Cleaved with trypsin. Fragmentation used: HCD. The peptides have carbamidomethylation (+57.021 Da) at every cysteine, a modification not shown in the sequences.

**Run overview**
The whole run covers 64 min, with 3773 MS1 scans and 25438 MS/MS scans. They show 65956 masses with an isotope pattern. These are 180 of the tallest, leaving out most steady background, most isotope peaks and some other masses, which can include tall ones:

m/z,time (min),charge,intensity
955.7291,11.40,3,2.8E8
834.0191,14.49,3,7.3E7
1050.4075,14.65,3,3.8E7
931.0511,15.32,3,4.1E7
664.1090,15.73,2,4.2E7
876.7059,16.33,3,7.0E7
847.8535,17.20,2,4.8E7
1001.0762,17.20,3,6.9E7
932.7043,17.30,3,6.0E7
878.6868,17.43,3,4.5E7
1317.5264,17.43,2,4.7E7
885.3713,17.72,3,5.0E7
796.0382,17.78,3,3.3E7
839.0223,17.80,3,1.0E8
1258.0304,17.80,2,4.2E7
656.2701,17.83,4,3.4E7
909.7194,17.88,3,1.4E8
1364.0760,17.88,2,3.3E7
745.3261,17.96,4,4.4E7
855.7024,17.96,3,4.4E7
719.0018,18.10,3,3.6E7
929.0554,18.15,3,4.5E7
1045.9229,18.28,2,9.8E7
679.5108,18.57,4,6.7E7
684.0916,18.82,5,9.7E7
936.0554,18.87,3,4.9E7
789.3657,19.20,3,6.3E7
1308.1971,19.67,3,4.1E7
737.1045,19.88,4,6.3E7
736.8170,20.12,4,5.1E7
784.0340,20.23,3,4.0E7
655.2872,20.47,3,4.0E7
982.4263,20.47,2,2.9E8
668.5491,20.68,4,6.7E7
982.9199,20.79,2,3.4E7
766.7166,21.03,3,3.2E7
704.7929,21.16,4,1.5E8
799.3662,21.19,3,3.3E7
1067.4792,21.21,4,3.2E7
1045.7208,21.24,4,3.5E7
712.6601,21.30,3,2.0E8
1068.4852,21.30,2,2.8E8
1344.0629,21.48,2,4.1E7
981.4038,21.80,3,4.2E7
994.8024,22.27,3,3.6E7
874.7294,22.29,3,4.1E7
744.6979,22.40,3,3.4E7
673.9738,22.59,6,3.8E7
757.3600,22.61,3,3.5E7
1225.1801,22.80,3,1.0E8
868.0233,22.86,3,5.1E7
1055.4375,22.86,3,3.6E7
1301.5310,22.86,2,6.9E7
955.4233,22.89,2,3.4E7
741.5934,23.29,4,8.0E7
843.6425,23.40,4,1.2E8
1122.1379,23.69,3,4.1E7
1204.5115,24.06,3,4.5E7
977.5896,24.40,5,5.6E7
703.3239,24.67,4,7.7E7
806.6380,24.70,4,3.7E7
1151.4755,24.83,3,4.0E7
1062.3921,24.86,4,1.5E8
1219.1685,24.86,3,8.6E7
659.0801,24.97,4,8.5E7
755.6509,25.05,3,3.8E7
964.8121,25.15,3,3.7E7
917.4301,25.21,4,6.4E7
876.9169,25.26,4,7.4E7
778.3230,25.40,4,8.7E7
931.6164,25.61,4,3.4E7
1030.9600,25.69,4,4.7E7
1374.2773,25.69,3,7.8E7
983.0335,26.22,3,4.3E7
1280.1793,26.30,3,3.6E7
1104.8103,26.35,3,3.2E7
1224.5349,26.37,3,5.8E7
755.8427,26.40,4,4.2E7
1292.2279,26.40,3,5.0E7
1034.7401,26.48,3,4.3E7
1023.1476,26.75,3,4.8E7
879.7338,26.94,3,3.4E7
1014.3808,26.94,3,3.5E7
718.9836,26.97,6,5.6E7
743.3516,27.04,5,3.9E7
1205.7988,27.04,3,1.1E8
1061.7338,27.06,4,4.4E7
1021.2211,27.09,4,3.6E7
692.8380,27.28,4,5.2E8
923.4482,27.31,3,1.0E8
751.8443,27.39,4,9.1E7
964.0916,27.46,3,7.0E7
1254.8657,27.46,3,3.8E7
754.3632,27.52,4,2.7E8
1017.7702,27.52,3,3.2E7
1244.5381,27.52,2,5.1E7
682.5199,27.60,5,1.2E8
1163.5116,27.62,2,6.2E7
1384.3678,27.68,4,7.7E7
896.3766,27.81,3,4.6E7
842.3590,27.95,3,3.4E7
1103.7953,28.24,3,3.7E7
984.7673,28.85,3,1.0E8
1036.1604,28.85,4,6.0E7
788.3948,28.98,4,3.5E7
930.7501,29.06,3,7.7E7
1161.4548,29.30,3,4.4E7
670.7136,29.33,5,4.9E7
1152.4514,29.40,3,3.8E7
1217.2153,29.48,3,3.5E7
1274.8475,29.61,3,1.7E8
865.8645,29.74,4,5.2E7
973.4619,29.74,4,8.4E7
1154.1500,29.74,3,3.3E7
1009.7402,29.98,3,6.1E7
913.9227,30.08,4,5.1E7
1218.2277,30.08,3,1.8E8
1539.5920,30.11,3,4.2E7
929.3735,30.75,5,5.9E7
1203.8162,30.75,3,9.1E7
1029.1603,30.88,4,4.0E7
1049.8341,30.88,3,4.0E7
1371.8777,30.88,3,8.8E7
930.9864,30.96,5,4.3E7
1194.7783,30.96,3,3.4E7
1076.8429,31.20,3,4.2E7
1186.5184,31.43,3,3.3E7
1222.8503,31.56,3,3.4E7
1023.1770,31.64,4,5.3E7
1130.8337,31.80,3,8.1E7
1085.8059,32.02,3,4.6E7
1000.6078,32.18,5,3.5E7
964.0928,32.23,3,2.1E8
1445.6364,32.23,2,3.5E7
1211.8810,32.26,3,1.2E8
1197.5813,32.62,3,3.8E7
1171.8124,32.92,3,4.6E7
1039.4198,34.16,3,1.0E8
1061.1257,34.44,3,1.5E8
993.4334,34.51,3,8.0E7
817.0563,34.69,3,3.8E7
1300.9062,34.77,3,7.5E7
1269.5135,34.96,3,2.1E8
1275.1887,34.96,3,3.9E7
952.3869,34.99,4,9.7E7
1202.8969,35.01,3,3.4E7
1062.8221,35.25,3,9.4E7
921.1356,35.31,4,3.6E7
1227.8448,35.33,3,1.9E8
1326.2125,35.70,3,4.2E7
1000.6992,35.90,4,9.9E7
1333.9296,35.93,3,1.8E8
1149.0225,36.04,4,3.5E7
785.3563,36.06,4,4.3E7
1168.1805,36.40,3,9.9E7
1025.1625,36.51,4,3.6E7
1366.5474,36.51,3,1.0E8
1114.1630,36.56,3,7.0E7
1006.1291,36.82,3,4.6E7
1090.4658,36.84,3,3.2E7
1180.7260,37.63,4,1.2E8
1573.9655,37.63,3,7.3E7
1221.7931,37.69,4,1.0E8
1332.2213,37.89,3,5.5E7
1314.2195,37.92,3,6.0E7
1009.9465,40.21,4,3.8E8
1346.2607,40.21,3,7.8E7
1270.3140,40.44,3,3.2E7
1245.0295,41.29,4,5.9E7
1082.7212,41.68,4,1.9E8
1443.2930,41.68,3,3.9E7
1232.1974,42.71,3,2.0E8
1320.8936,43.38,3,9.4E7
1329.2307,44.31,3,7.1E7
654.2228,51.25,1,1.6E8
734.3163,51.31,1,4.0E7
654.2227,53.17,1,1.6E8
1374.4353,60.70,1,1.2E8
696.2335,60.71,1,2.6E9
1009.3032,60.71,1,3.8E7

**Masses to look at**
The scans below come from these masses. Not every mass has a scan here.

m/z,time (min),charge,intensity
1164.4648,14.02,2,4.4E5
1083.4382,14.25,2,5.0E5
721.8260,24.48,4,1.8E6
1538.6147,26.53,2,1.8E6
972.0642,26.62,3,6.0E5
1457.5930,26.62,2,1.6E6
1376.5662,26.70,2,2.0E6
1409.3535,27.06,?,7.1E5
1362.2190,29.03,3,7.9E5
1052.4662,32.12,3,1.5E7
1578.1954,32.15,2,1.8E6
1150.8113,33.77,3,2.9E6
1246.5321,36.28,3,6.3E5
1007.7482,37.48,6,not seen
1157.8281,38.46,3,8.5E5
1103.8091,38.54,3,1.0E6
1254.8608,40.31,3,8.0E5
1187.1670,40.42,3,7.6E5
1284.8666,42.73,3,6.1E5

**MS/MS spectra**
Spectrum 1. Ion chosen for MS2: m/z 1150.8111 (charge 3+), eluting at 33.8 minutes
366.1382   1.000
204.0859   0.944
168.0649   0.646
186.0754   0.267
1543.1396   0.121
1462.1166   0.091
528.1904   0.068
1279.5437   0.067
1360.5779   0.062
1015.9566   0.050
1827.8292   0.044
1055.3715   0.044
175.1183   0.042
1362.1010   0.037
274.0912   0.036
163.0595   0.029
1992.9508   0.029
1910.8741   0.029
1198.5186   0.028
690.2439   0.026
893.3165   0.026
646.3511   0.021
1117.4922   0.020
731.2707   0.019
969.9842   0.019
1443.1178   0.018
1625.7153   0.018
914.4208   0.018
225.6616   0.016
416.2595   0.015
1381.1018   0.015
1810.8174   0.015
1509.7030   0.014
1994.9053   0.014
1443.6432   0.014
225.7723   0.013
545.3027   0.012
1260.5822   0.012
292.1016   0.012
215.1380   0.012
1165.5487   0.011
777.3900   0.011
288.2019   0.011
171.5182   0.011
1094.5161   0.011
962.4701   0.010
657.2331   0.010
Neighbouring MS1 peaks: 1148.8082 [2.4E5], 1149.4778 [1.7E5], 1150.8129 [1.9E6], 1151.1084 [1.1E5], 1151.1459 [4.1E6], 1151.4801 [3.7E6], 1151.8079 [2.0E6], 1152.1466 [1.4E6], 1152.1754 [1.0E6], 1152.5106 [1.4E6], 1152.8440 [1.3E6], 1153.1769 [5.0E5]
Best match: GTFTDCALANMTEQIR carrying about 1623 Da of N-glycan of unsettled composition
Chance of being right: 90%
Labelled peaks: [(366.1382, "HexHexNAc"), (204.0859, "HexNAc"), (168.0649, "HexNAc-2H2O"), (186.0754, "HexNAc-H2O"), (528.1904, "Hex2HexNAc"), (1279.5437, "Y4^2"), (1360.5779, "Y5^2"), (1015.9566, "Y1^2"), (1827.8292, "Y0"), (175.1183, "y1"), (1198.5186, "Y3^2"), (646.3511, "y5"), (1117.4922, "Y2^2"), (914.4208, "Y0^2"), (416.2595, "y3"), (545.3027, "y4"), (777.3900, "y6"), (288.2019, "y2"), (962.4701, "y8")]

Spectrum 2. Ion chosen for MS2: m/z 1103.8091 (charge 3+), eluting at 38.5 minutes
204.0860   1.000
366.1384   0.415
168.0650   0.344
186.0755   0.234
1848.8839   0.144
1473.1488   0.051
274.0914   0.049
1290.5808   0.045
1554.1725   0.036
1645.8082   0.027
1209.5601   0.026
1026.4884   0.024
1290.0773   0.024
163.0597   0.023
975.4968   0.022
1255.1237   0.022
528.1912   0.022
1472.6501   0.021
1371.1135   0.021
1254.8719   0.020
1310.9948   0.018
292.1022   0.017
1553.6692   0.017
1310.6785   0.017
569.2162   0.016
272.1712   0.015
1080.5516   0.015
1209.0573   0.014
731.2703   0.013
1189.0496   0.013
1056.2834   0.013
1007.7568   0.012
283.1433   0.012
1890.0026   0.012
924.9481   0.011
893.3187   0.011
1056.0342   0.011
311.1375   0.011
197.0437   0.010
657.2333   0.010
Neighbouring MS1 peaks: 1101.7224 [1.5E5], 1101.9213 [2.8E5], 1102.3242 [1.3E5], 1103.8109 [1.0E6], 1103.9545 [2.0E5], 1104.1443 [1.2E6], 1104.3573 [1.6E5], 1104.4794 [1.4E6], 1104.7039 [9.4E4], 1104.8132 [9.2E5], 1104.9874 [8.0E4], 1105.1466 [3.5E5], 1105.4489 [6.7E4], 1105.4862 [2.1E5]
Best match: unassigned

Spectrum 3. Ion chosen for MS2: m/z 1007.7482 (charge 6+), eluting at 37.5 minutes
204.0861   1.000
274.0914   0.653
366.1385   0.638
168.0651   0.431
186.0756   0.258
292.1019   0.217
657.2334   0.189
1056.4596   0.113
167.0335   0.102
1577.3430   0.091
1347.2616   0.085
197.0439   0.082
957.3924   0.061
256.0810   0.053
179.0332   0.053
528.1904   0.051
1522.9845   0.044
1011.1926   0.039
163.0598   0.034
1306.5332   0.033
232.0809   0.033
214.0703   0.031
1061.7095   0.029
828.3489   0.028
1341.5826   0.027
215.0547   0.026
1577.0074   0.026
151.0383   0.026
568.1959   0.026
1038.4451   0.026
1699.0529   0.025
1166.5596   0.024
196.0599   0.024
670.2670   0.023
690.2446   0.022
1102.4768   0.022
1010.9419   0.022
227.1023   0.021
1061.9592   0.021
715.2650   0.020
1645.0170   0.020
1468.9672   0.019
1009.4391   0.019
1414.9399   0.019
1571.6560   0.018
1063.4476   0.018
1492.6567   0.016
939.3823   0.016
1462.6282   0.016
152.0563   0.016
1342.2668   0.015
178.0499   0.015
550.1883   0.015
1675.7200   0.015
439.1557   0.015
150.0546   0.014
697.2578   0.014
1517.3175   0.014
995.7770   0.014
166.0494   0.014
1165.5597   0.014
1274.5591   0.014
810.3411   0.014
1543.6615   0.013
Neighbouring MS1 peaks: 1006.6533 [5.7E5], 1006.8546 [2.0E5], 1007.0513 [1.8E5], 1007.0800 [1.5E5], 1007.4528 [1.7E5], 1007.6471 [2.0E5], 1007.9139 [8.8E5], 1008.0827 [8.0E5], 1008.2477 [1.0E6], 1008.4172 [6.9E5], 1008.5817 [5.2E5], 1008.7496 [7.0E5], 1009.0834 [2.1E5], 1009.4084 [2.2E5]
Best match: EGDHEFLEVPEAQEDVEATFPVHQPGN(HexNAc4Hex5NeuAc2)YSCSYR
Chance of being right: 90%
Labelled peaks: [(204.0861, "HexNAc"), (274.0914, "NeuAc-H2O"), (366.1385, "HexHexNAc"), (168.0651, "HexNAc-2H2O"), (186.0756, "HexNAc-H2O"), (292.1019, "NeuAc"), (657.2334, "HexHexNAcNeuAc"), (1056.4596, "b9"), (1577.3430, "Y5^3 isotope"), (1347.2616, "Y1^3"), (957.3924, "b8"), (528.1904, "Hex2HexNAc"), (1522.9845, "Y4^3"), (828.3489, "b7"), (1577.0074, "Y5^3"), (568.1959, "b5"), (1038.4451, "b9-H2O"), (670.2670, "internal PEAQED"), (227.1023, "internal PE"), (715.2650, "b6"), (1468.9672, "Y3^3"), (1414.9399, "Y2^3"), (1492.6567, "b27-H2O^2"), (939.3823, "b8-H2O"), (550.1883, "b5-H2O"), (439.1557, "b4"), (697.2578, "b6-H2O"), (810.3411, "b7-H2O")]

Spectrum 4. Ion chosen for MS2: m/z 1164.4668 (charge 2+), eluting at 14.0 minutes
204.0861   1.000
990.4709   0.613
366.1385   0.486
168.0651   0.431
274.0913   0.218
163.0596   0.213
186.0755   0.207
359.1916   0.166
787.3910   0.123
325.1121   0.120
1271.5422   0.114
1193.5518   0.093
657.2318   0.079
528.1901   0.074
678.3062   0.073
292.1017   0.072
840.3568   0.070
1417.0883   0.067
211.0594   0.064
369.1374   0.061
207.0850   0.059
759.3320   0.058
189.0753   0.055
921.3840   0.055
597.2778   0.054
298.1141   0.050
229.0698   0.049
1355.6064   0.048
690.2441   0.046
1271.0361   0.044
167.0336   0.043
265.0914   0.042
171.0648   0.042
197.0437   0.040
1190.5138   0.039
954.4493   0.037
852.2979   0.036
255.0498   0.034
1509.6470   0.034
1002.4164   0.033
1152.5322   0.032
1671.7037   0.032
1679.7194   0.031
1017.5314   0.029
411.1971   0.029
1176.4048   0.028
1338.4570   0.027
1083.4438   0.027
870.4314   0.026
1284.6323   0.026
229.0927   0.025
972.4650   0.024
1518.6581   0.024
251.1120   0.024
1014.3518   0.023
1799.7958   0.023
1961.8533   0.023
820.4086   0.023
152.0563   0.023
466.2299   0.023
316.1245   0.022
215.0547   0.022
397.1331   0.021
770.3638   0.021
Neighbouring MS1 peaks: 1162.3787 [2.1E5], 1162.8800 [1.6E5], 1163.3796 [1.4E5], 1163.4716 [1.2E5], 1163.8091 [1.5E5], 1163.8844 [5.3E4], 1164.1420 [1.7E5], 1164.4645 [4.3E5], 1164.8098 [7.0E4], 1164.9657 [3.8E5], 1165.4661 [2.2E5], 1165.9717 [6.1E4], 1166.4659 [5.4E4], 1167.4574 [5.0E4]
Best match: NNSIPDK with an N-glycan of about 1541 Da, composition not settled
Chance of being right: 90%
Labelled peaks: [(204.0861, "HexNAc"), (990.4709, "Y1"), (366.1385, "HexHexNAc"), (168.0651, "HexNAc-2H2O"), (186.0755, "HexNAc-H2O"), (359.1916, "y3"), (787.3910, "Y0"), (1193.5518, "Y2"), (528.1901, "Hex2HexNAc"), (678.3062, "Y3^2"), (840.3568, "Y5^2"), (759.3320, "Y4^2"), (597.2778, "Y2^2"), (298.1141, "b3-H2O"), (1355.6064, "Y3"), (1679.7194, "Y5"), (411.1971, "b4-H2O"), (229.0927, "b2"), (316.1245, "b3")]

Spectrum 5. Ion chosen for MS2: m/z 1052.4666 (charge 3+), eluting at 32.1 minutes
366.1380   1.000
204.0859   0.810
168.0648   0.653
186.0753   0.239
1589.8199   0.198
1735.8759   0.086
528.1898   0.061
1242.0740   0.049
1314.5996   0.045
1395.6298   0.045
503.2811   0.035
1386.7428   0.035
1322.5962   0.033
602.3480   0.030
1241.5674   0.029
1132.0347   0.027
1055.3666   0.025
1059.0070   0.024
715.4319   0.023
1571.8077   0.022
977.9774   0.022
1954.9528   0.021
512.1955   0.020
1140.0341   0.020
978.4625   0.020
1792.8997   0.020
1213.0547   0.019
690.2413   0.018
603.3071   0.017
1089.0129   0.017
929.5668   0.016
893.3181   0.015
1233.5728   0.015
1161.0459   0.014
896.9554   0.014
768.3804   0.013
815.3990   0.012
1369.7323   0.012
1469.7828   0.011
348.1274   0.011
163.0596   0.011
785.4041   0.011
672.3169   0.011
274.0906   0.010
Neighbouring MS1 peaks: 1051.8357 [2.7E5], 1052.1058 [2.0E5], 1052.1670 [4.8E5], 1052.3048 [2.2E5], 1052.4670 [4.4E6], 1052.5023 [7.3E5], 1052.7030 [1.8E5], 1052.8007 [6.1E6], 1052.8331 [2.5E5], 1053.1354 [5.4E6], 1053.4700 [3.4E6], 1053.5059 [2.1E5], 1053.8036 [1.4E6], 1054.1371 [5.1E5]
Best match: EVN(HexNAc4Hex5Fuc1)DTLLVNELK
Chance of being right: 90%
Labelled peaks: [(366.1380, "HexHexNAc"), (204.0859, "HexNAc"), (168.0648, "HexNAc-2H2O"), (186.0753, "HexNAc-H2O"), (1589.8199, "Y1"), (1735.8759, "Y1+Fuc"), (528.1898, "Hex2HexNAc"), (503.2811, "y4"), (1386.7428, "Y0"), (602.3480, "y5"), (1059.0070, "Y4^2"), (715.4319, "y6"), (977.9774, "Y3^2"), (1954.9528, "Y3"), (512.1955, "HexHexNAcFuc"), (1140.0341, "Y5^2"), (1792.8997, "Y2"), (929.5668, "y8"), (896.9554, "Y2^2"), (768.3804, "b7-NH3"), (785.4041, "b7"), (672.3169, "b6")]

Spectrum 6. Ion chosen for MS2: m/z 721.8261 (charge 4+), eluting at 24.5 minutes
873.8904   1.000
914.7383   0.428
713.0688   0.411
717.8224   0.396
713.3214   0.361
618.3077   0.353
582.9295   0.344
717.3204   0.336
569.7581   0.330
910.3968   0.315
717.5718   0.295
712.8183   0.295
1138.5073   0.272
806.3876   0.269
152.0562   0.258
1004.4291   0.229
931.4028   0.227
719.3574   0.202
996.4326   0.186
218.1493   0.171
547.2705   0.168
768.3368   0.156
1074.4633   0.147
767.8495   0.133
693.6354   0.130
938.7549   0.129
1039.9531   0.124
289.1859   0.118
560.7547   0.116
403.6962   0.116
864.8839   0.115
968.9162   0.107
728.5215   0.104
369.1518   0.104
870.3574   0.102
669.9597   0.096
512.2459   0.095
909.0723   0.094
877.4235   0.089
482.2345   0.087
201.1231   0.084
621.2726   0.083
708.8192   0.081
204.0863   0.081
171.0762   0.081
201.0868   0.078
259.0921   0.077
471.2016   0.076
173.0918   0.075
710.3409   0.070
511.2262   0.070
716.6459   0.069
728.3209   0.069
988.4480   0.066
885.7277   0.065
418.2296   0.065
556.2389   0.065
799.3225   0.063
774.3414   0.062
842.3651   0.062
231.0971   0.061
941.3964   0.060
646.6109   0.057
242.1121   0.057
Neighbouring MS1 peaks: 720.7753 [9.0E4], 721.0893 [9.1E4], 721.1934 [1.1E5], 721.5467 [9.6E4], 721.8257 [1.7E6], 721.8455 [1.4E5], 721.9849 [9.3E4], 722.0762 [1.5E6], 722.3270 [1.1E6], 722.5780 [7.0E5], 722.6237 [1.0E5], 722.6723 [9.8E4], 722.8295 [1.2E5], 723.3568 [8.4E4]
Best match: AASGSHLNGDLDPDDREEGAASTAEEAAK
Chance of being right: 99%
Labelled peaks: [(873.8904, "y17^2"), (914.7383, "y27^3"), (717.8224, "precursor-NH3^4 isotope"), (618.3077, "y6"), (582.9295, "y17^3"), (717.3204, "precursor-H2O^4"), (569.7581, "b12^2"), (910.3968, "b10"), (717.5718, "precursor-NH3^4"), (1138.5073, "b12"), (806.3876, "y8"), (1004.4291, "b20^2"), (931.4028, "y18^2"), (719.3574, "y7"), (218.1493, "y2"), (547.2705, "y5"), (1074.4633, "b22-H2O^2"), (767.8495, "y15^2"), (693.6354, "b21^3"), (1039.9531, "b21^2"), (289.1859, "y3"), (560.7547, "b12-H2O^2"), (403.6962, "y8^2"), (864.8839, "y17-H2O^2"), (968.9162, "b19^2"), (369.1518, "internal SGSH"), (669.9597, "b20^3"), (512.2459, "b11^2"), (877.4235, "y9"), (201.1231, "y2-NH3"), (621.2726, "y18^3"), (201.0868, "internal AE"), (259.0921, "internal EE"), (173.0918, "internal TA"), (710.3409, "y14^2"), (511.2262, "b6"), (988.4480, "y11-NH3"), (885.7277, "y26^3"), (418.2296, "y4"), (231.0971, "internal EE-CO")]

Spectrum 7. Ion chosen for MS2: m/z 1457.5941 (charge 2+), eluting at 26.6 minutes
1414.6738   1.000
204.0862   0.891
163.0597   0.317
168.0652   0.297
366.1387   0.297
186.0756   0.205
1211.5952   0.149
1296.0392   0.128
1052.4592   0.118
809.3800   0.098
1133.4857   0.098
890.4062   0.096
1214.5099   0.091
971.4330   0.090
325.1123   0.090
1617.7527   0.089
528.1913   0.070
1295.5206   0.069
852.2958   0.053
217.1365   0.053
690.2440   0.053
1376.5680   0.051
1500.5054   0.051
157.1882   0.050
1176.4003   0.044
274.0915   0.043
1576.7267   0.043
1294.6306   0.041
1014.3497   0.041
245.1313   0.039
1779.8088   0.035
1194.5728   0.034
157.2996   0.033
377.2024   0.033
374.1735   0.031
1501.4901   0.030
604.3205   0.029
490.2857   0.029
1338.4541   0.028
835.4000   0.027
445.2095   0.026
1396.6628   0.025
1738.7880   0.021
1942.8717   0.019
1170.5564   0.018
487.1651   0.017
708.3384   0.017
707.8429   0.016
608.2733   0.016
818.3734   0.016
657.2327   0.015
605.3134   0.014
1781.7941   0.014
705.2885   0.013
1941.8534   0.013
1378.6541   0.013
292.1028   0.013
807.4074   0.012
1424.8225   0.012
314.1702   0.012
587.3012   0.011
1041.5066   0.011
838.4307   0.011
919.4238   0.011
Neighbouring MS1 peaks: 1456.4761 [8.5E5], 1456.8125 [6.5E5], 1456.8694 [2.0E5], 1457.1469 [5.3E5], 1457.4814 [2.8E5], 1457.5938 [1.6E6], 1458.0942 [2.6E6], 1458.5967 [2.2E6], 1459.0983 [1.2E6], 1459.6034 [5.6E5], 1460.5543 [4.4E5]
Best match: MLEAYNLTEK plus an N-glycan near 1703 Da; its composition is open
Chance of being right: 90%
Labelled peaks: [(1414.6738, "Y1"), (204.0862, "HexNAc"), (168.0652, "HexNAc-2H2O"), (366.1387, "HexHexNAc"), (186.0756, "HexNAc-H2O"), (1211.5952, "Y0"), (1052.4592, "Y5^2"), (809.3800, "Y2^2"), (890.4062, "Y3^2"), (971.4330, "Y4^2"), (1617.7527, "Y2"), (528.1913, "Hex2HexNAc"), (217.1365, "a2"), (245.1313, "b2"), (1779.8088, "Y3"), (377.2024, "y3"), (374.1735, "b3"), (490.2857, "y4"), (835.4000, "b7"), (445.2095, "b4"), (1942.8717, "Y4 isotope"), (708.3384, "Y1^2 isotope"), (707.8429, "Y1^2"), (608.2733, "b5"), (818.3734, "b7-NH3"), (705.2885, "b6-NH3"), (1941.8534, "Y4"), (807.4074, "a7"), (314.1702, "internal LEA"), (587.3012, "y5-NH3"), (838.4307, "y7"), (919.4238, "b8-NH3")]

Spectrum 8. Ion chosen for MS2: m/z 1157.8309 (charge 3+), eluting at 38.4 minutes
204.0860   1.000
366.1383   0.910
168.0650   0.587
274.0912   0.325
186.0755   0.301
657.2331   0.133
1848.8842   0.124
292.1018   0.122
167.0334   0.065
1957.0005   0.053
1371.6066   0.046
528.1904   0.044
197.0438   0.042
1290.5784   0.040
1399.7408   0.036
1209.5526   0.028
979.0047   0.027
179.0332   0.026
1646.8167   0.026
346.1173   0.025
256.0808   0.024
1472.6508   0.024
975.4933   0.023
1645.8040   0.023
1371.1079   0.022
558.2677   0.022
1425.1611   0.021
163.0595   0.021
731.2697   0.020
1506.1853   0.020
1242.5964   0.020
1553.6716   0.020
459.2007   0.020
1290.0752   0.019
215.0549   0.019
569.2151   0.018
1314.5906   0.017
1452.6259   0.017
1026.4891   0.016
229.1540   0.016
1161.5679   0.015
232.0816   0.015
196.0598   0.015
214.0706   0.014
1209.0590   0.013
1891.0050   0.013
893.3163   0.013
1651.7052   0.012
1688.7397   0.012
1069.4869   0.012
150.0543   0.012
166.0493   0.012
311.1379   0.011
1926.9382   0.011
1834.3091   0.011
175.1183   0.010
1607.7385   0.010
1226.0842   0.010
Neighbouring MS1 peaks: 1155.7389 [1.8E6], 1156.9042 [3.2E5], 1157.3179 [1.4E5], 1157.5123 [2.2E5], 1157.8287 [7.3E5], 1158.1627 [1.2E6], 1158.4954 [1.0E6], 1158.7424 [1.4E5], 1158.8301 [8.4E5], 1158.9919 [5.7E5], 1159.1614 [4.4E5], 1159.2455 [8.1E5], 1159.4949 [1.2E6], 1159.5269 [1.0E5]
Best match: unassigned

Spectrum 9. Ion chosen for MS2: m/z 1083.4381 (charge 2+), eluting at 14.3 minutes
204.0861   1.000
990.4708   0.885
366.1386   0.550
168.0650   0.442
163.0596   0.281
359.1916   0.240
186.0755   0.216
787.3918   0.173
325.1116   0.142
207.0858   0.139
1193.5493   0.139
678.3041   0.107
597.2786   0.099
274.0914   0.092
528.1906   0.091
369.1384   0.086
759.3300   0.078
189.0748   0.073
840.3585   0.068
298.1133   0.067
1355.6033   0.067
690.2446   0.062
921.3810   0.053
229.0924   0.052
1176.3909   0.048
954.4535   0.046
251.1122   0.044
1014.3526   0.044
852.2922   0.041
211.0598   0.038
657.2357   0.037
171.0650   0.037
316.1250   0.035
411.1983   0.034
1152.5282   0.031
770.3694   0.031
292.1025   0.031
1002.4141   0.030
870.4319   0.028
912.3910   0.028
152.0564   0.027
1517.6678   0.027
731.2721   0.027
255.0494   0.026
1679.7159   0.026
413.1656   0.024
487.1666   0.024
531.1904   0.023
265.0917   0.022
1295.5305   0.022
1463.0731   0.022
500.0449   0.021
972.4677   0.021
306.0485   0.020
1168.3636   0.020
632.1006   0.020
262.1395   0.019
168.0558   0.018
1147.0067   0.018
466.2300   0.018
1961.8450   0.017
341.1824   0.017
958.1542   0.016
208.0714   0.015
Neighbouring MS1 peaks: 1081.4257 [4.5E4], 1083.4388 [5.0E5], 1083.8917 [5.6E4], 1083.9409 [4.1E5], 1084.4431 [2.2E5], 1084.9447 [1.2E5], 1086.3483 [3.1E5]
Best match: NNSIPDK, glycosylated (about 1378 Da of glycan, composition uncertain)
Chance of being right: 90%
Labelled peaks: [(204.0861, "HexNAc"), (990.4708, "Y1"), (366.1386, "HexHexNAc"), (168.0650, "HexNAc-2H2O"), (359.1916, "y3"), (186.0755, "HexNAc-H2O"), (787.3918, "Y0"), (1193.5493, "Y2"), (678.3041, "Y3^2"), (597.2786, "Y2^2"), (528.1906, "Hex2HexNAc"), (759.3300, "Y4^2"), (840.3585, "Y5^2"), (298.1133, "b3-H2O"), (1355.6033, "Y3"), (229.0924, "b2"), (316.1250, "b3"), (411.1983, "b4-H2O"), (1517.6678, "Y4"), (1679.7159, "Y5"), (262.1395, "y2"), (341.1824, "y3-H2O")]

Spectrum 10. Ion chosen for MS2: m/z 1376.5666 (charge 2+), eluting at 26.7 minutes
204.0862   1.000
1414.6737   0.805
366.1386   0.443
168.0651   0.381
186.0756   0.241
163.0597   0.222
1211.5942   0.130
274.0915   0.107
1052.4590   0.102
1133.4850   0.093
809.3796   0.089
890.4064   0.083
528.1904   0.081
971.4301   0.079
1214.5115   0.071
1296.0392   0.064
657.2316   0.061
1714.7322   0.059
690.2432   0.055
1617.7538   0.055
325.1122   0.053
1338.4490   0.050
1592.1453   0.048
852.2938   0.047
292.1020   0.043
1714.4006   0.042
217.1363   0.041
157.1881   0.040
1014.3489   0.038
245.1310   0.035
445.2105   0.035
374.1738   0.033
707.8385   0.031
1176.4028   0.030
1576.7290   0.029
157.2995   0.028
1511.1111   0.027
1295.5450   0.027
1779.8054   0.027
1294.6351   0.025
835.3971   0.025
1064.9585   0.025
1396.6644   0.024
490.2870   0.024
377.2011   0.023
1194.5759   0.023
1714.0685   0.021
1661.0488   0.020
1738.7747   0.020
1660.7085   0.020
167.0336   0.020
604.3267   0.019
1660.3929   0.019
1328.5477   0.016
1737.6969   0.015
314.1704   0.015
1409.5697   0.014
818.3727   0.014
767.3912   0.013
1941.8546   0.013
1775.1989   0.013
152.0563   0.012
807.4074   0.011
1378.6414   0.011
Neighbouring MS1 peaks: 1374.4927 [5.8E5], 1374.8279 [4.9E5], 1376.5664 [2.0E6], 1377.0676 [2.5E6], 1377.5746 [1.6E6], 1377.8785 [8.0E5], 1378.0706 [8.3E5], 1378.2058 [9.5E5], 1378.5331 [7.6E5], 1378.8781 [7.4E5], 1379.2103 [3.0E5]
Best match: MLEAYNLTEK carrying about 1541 Da of N-glycan of unsettled composition
Chance of being right: 90%
Labelled peaks: [(204.0862, "HexNAc"), (1414.6737, "Y1"), (366.1386, "HexHexNAc"), (168.0651, "HexNAc-2H2O"), (186.0756, "HexNAc-H2O"), (1211.5942, "Y0"), (1052.4590, "Y5^2"), (809.3796, "Y2^2"), (890.4064, "Y3^2"), (528.1904, "Hex2HexNAc"), (971.4301, "Y4^2"), (1617.7538, "Y2"), (217.1363, "a2"), (245.1310, "b2"), (445.2105, "b4"), (374.1738, "b3"), (707.8385, "Y1^2"), (1779.8054, "Y3"), (835.3971, "b7"), (490.2870, "y4"), (377.2011, "y3"), (604.3267, "y5"), (314.1704, "internal LEA"), (818.3727, "b7-NH3"), (767.3912, "y6"), (1941.8546, "Y4"), (807.4074, "a7")]

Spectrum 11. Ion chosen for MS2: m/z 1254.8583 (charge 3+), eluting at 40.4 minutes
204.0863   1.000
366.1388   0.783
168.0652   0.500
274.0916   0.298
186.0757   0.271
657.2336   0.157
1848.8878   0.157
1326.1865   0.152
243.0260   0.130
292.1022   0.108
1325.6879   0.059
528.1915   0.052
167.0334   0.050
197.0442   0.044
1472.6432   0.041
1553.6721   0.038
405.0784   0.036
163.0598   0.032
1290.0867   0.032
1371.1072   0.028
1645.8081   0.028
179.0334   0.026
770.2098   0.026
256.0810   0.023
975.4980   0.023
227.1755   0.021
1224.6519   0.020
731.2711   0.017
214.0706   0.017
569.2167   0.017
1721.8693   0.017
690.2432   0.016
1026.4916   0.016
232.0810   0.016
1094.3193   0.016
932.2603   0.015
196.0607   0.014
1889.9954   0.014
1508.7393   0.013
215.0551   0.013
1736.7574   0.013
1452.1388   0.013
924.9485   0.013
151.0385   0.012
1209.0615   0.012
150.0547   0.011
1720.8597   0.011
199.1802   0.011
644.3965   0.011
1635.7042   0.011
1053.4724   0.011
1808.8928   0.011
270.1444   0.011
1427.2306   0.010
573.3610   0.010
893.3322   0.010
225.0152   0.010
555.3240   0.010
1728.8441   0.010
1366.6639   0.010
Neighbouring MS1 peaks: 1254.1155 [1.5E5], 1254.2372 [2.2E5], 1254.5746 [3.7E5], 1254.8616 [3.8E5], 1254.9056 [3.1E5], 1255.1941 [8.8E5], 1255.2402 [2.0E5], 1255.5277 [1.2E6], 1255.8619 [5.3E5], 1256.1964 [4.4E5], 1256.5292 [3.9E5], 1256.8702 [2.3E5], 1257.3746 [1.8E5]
Best match: YFFN(HexNAc5Hex5NeuAc1)VSDEAALLEK
Chance of being right: 90%
Labelled peaks: [(204.0863, "HexNAc"), (366.1388, "HexHexNAc"), (168.0652, "HexNAc-2H2O"), (274.0916, "NeuAc-H2O"), (186.0757, "HexNAc-H2O"), (657.2336, "HexHexNAcNeuAc"), (1848.8878, "Y1"), (292.1022, "NeuAc"), (528.1915, "Hex2HexNAc"), (1645.8081, "Y0"), (975.4980, "y9"), (227.1755, "internal LL"), (1026.4916, "Y2^2"), (924.9485, "Y1^2"), (199.1802, "internal LL-CO"), (644.3965, "y6"), (573.3610, "y5")]

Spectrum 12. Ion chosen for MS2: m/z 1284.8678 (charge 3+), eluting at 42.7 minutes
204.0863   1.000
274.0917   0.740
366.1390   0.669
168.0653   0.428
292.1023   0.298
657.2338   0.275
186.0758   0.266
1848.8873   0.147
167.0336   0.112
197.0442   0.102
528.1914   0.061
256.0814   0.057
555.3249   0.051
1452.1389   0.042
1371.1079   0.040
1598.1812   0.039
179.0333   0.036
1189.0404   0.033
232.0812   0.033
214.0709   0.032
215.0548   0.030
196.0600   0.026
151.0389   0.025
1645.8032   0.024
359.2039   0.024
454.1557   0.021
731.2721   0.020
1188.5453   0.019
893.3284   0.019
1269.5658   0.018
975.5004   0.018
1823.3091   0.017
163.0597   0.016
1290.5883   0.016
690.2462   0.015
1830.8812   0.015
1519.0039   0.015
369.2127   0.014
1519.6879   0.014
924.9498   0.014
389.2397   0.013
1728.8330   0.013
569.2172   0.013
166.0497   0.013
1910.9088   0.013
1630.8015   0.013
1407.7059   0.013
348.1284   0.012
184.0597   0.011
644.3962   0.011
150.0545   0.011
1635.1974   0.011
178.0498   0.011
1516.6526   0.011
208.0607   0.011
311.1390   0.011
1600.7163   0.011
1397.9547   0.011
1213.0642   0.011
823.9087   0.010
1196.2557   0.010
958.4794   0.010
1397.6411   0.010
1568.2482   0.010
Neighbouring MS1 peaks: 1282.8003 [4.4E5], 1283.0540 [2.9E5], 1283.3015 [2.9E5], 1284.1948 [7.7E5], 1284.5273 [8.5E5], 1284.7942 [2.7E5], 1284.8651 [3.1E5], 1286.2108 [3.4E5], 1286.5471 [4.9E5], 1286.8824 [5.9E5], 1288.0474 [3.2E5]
Best match: YFFN(HexNAc4Hex5NeuAc2)VSDEAALLEK with an M+2 precursor
Chance of being right: 90%
Labelled peaks: [(204.0863, "HexNAc"), (274.0917, "NeuAc-H2O"), (366.1390, "HexHexNAc"), (168.0653, "HexNAc-2H2O"), (292.1023, "NeuAc"), (657.2338, "HexHexNAcNeuAc"), (186.0758, "HexNAc-H2O"), (1848.8873, "Y1"), (528.1914, "Hex2HexNAc"), (1189.0404, "Y4^2 isotope"), (1645.8032, "Y0"), (1188.5453, "Y4^2"), (1269.5658, "Y5^2"), (975.5004, "y9"), (924.9498, "Y1^2"), (389.2397, "y3"), (644.3962, "y6"), (311.1390, "b2"), (958.4794, "y9-NH3")]

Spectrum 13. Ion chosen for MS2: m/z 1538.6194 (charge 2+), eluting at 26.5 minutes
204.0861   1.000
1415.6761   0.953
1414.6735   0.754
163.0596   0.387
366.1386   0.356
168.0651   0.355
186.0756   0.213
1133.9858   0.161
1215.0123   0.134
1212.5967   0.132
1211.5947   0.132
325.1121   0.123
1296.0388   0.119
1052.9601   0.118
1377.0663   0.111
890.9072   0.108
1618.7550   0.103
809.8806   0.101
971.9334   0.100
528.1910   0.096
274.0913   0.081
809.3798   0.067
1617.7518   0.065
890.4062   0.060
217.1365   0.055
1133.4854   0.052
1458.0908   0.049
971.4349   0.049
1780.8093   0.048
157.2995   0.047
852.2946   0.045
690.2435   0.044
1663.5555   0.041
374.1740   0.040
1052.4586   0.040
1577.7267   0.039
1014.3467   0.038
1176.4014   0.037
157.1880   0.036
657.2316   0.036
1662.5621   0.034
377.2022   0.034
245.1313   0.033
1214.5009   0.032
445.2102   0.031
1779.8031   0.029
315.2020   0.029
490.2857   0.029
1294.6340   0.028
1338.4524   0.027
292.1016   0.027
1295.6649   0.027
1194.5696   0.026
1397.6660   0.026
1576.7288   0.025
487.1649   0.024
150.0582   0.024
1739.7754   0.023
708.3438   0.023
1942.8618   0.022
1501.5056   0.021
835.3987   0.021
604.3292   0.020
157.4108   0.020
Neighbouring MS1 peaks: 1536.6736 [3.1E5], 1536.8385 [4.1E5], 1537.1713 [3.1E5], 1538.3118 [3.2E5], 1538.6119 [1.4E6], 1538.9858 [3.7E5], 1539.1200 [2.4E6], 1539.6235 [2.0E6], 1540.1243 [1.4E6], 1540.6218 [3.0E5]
Best match: MLEAYNLTEK plus an N-glycan near 1865 Da; its composition is open
Chance of being right: 90%
Labelled peaks: [(204.0861, "HexNAc"), (1415.6761, "Y1 isotope"), (1414.6735, "Y1"), (366.1386, "HexHexNAc"), (168.0651, "HexNAc-2H2O"), (186.0756, "HexNAc-H2O"), (1212.5967, "Y0 isotope"), (1211.5947, "Y0"), (890.9072, "Y3^2 isotope"), (1618.7550, "Y2 isotope"), (809.8806, "Y2^2 isotope"), (971.9334, "Y4^2 isotope"), (528.1910, "Hex2HexNAc"), (809.3798, "Y2^2"), (1617.7518, "Y2"), (890.4062, "Y3^2"), (217.1365, "a2"), (971.4349, "Y4^2"), (1780.8093, "Y3 isotope"), (374.1740, "b3"), (1052.4586, "Y5^2"), (377.2022, "y3"), (245.1313, "b2"), (445.2102, "b4"), (1779.8031, "Y3"), (490.2857, "y4"), (835.3987, "b7"), (604.3292, "y5")]

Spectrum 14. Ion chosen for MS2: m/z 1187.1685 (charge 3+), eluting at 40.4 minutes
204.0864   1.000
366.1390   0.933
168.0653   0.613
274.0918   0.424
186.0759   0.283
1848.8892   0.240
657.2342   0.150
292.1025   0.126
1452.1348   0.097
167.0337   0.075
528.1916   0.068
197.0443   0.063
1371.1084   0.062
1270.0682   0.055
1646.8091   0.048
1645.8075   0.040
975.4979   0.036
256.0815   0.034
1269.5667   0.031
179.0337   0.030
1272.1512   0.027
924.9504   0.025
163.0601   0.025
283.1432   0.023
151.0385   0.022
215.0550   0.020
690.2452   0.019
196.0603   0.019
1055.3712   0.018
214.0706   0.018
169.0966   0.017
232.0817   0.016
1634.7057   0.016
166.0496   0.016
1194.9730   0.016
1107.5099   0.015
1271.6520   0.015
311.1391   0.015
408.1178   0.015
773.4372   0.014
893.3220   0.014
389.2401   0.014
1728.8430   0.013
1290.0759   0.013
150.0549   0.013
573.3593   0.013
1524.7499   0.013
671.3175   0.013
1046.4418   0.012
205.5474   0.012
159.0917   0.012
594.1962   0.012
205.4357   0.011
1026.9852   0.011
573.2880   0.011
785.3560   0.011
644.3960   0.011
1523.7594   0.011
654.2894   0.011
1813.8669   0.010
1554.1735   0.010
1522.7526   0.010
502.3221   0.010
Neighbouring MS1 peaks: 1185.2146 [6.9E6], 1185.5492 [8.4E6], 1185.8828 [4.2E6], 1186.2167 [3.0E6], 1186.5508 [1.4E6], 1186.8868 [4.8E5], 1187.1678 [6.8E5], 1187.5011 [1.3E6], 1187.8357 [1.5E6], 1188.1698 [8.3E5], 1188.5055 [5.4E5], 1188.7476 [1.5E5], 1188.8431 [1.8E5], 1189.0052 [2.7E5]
Best match: YFFN(HexNAc4Hex5NeuAc1)VSDEAALLEK
Chance of being right: 90%
Labelled peaks: [(204.0864, "HexNAc"), (366.1390, "HexHexNAc"), (168.0653, "HexNAc-2H2O"), (274.0918, "NeuAc-H2O"), (186.0759, "HexNAc-H2O"), (1848.8892, "Y1"), (657.2342, "HexHexNAcNeuAc"), (292.1025, "NeuAc"), (528.1916, "Hex2HexNAc"), (1270.0682, "Y5^2 isotope"), (1646.8091, "Y0 isotope"), (1645.8075, "Y0"), (975.4979, "y9"), (1269.5667, "Y5^2"), (924.9504, "Y1^2"), (283.1432, "a2"), (1107.5099, "Y3^2"), (311.1391, "b2"), (773.4372, "y7"), (389.2401, "y3"), (573.3593, "y5"), (671.3175, "b5"), (644.3960, "y6"), (654.2894, "b5-NH3"), (502.3221, "y4")]

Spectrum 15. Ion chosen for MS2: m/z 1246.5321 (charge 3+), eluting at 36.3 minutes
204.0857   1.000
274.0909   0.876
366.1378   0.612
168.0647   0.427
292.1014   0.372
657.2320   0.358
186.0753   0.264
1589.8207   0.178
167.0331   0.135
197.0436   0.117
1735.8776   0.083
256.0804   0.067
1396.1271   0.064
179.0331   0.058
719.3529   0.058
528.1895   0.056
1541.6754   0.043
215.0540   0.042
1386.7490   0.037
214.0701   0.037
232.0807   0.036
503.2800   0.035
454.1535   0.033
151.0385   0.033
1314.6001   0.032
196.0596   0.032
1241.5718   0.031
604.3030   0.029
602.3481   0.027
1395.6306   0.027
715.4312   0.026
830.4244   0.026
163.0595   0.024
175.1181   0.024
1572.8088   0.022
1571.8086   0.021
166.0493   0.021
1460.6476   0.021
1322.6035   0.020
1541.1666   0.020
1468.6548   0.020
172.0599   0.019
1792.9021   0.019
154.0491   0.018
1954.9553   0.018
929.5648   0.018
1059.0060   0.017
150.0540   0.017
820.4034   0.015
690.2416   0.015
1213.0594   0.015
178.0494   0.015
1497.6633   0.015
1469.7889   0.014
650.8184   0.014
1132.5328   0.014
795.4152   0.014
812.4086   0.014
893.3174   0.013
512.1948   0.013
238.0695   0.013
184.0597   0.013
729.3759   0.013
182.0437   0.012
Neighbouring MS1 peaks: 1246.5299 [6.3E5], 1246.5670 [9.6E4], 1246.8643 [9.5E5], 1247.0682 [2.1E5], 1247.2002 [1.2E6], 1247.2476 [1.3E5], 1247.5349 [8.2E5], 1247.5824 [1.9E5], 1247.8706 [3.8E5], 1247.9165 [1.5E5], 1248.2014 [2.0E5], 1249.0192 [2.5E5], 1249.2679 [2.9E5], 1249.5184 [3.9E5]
Best match: EVN(HexNAc4Hex5Fuc1NeuAc2)DTLLVNELK
Chance of being right: 90%
Labelled peaks: [(204.0857, "HexNAc"), (274.0909, "NeuAc-H2O"), (366.1378, "HexHexNAc"), (168.0647, "HexNAc-2H2O"), (292.1014, "NeuAc"), (657.2320, "HexHexNAcNeuAc"), (186.0753, "HexNAc-H2O"), (1589.8207, "Y1"), (1735.8776, "Y1+Fuc"), (528.1895, "Hex2HexNAc"), (1386.7490, "Y0"), (503.2800, "y4"), (602.3481, "y5"), (715.4312, "y6"), (1792.9021, "Y2"), (1954.9553, "Y3"), (929.5648, "y8"), (1059.0060, "Y4^2"), (795.4152, "Y1^2"), (512.1948, "HexHexNAcFuc")]

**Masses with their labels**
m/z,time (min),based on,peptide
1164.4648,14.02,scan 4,NNSIPDK carrying about 1541 Da of N-glycan of unsettled composition
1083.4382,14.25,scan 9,NNSIPDK carrying about 1378 Da of N-glycan of unsettled composition
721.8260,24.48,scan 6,AASGSHLNGDLDPDDREEGAASTAEEAAK
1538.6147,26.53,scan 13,"MLEAYNLTEK with an N-glycan of about 1865 Da, composition not settled"
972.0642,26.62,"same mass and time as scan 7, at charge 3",MLEAYNLTEK carrying about 1703 Da of N-glycan of unsettled composition
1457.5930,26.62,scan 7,"MLEAYNLTEK with an N-glycan of about 1703 Da, composition not settled"
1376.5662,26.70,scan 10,"MLEAYNLTEK, glycosylated (about 1541 Da of glycan, composition uncertain)"
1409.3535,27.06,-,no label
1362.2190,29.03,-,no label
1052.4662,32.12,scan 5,EVN(HexNAc4Hex5Fuc1)DTLLVNELK
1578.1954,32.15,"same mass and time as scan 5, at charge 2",EVN(HexNAc4Hex5Fuc1)DTLLVNELK
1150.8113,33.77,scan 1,GTFTDCALANMTEQIR carrying about 1623 Da of N-glycan of unsettled composition
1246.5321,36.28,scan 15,EVN(HexNAc4Hex5Fuc1NeuAc2)DTLLVNELK
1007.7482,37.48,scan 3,EGDHEFLEVPEAQEDVEATFPVHQPGN(HexNAc4Hex5NeuAc2)YSCSYR
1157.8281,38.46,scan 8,no label
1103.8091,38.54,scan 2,no label
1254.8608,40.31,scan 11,YFFN(HexNAc5Hex5NeuAc1)VSDEAALLEK
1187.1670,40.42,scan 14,YFFN(HexNAc4Hex5NeuAc1)VSDEAALLEK
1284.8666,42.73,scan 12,YFFN(HexNAc4Hex5NeuAc2)VSDEAALLEK with an M+2 precursor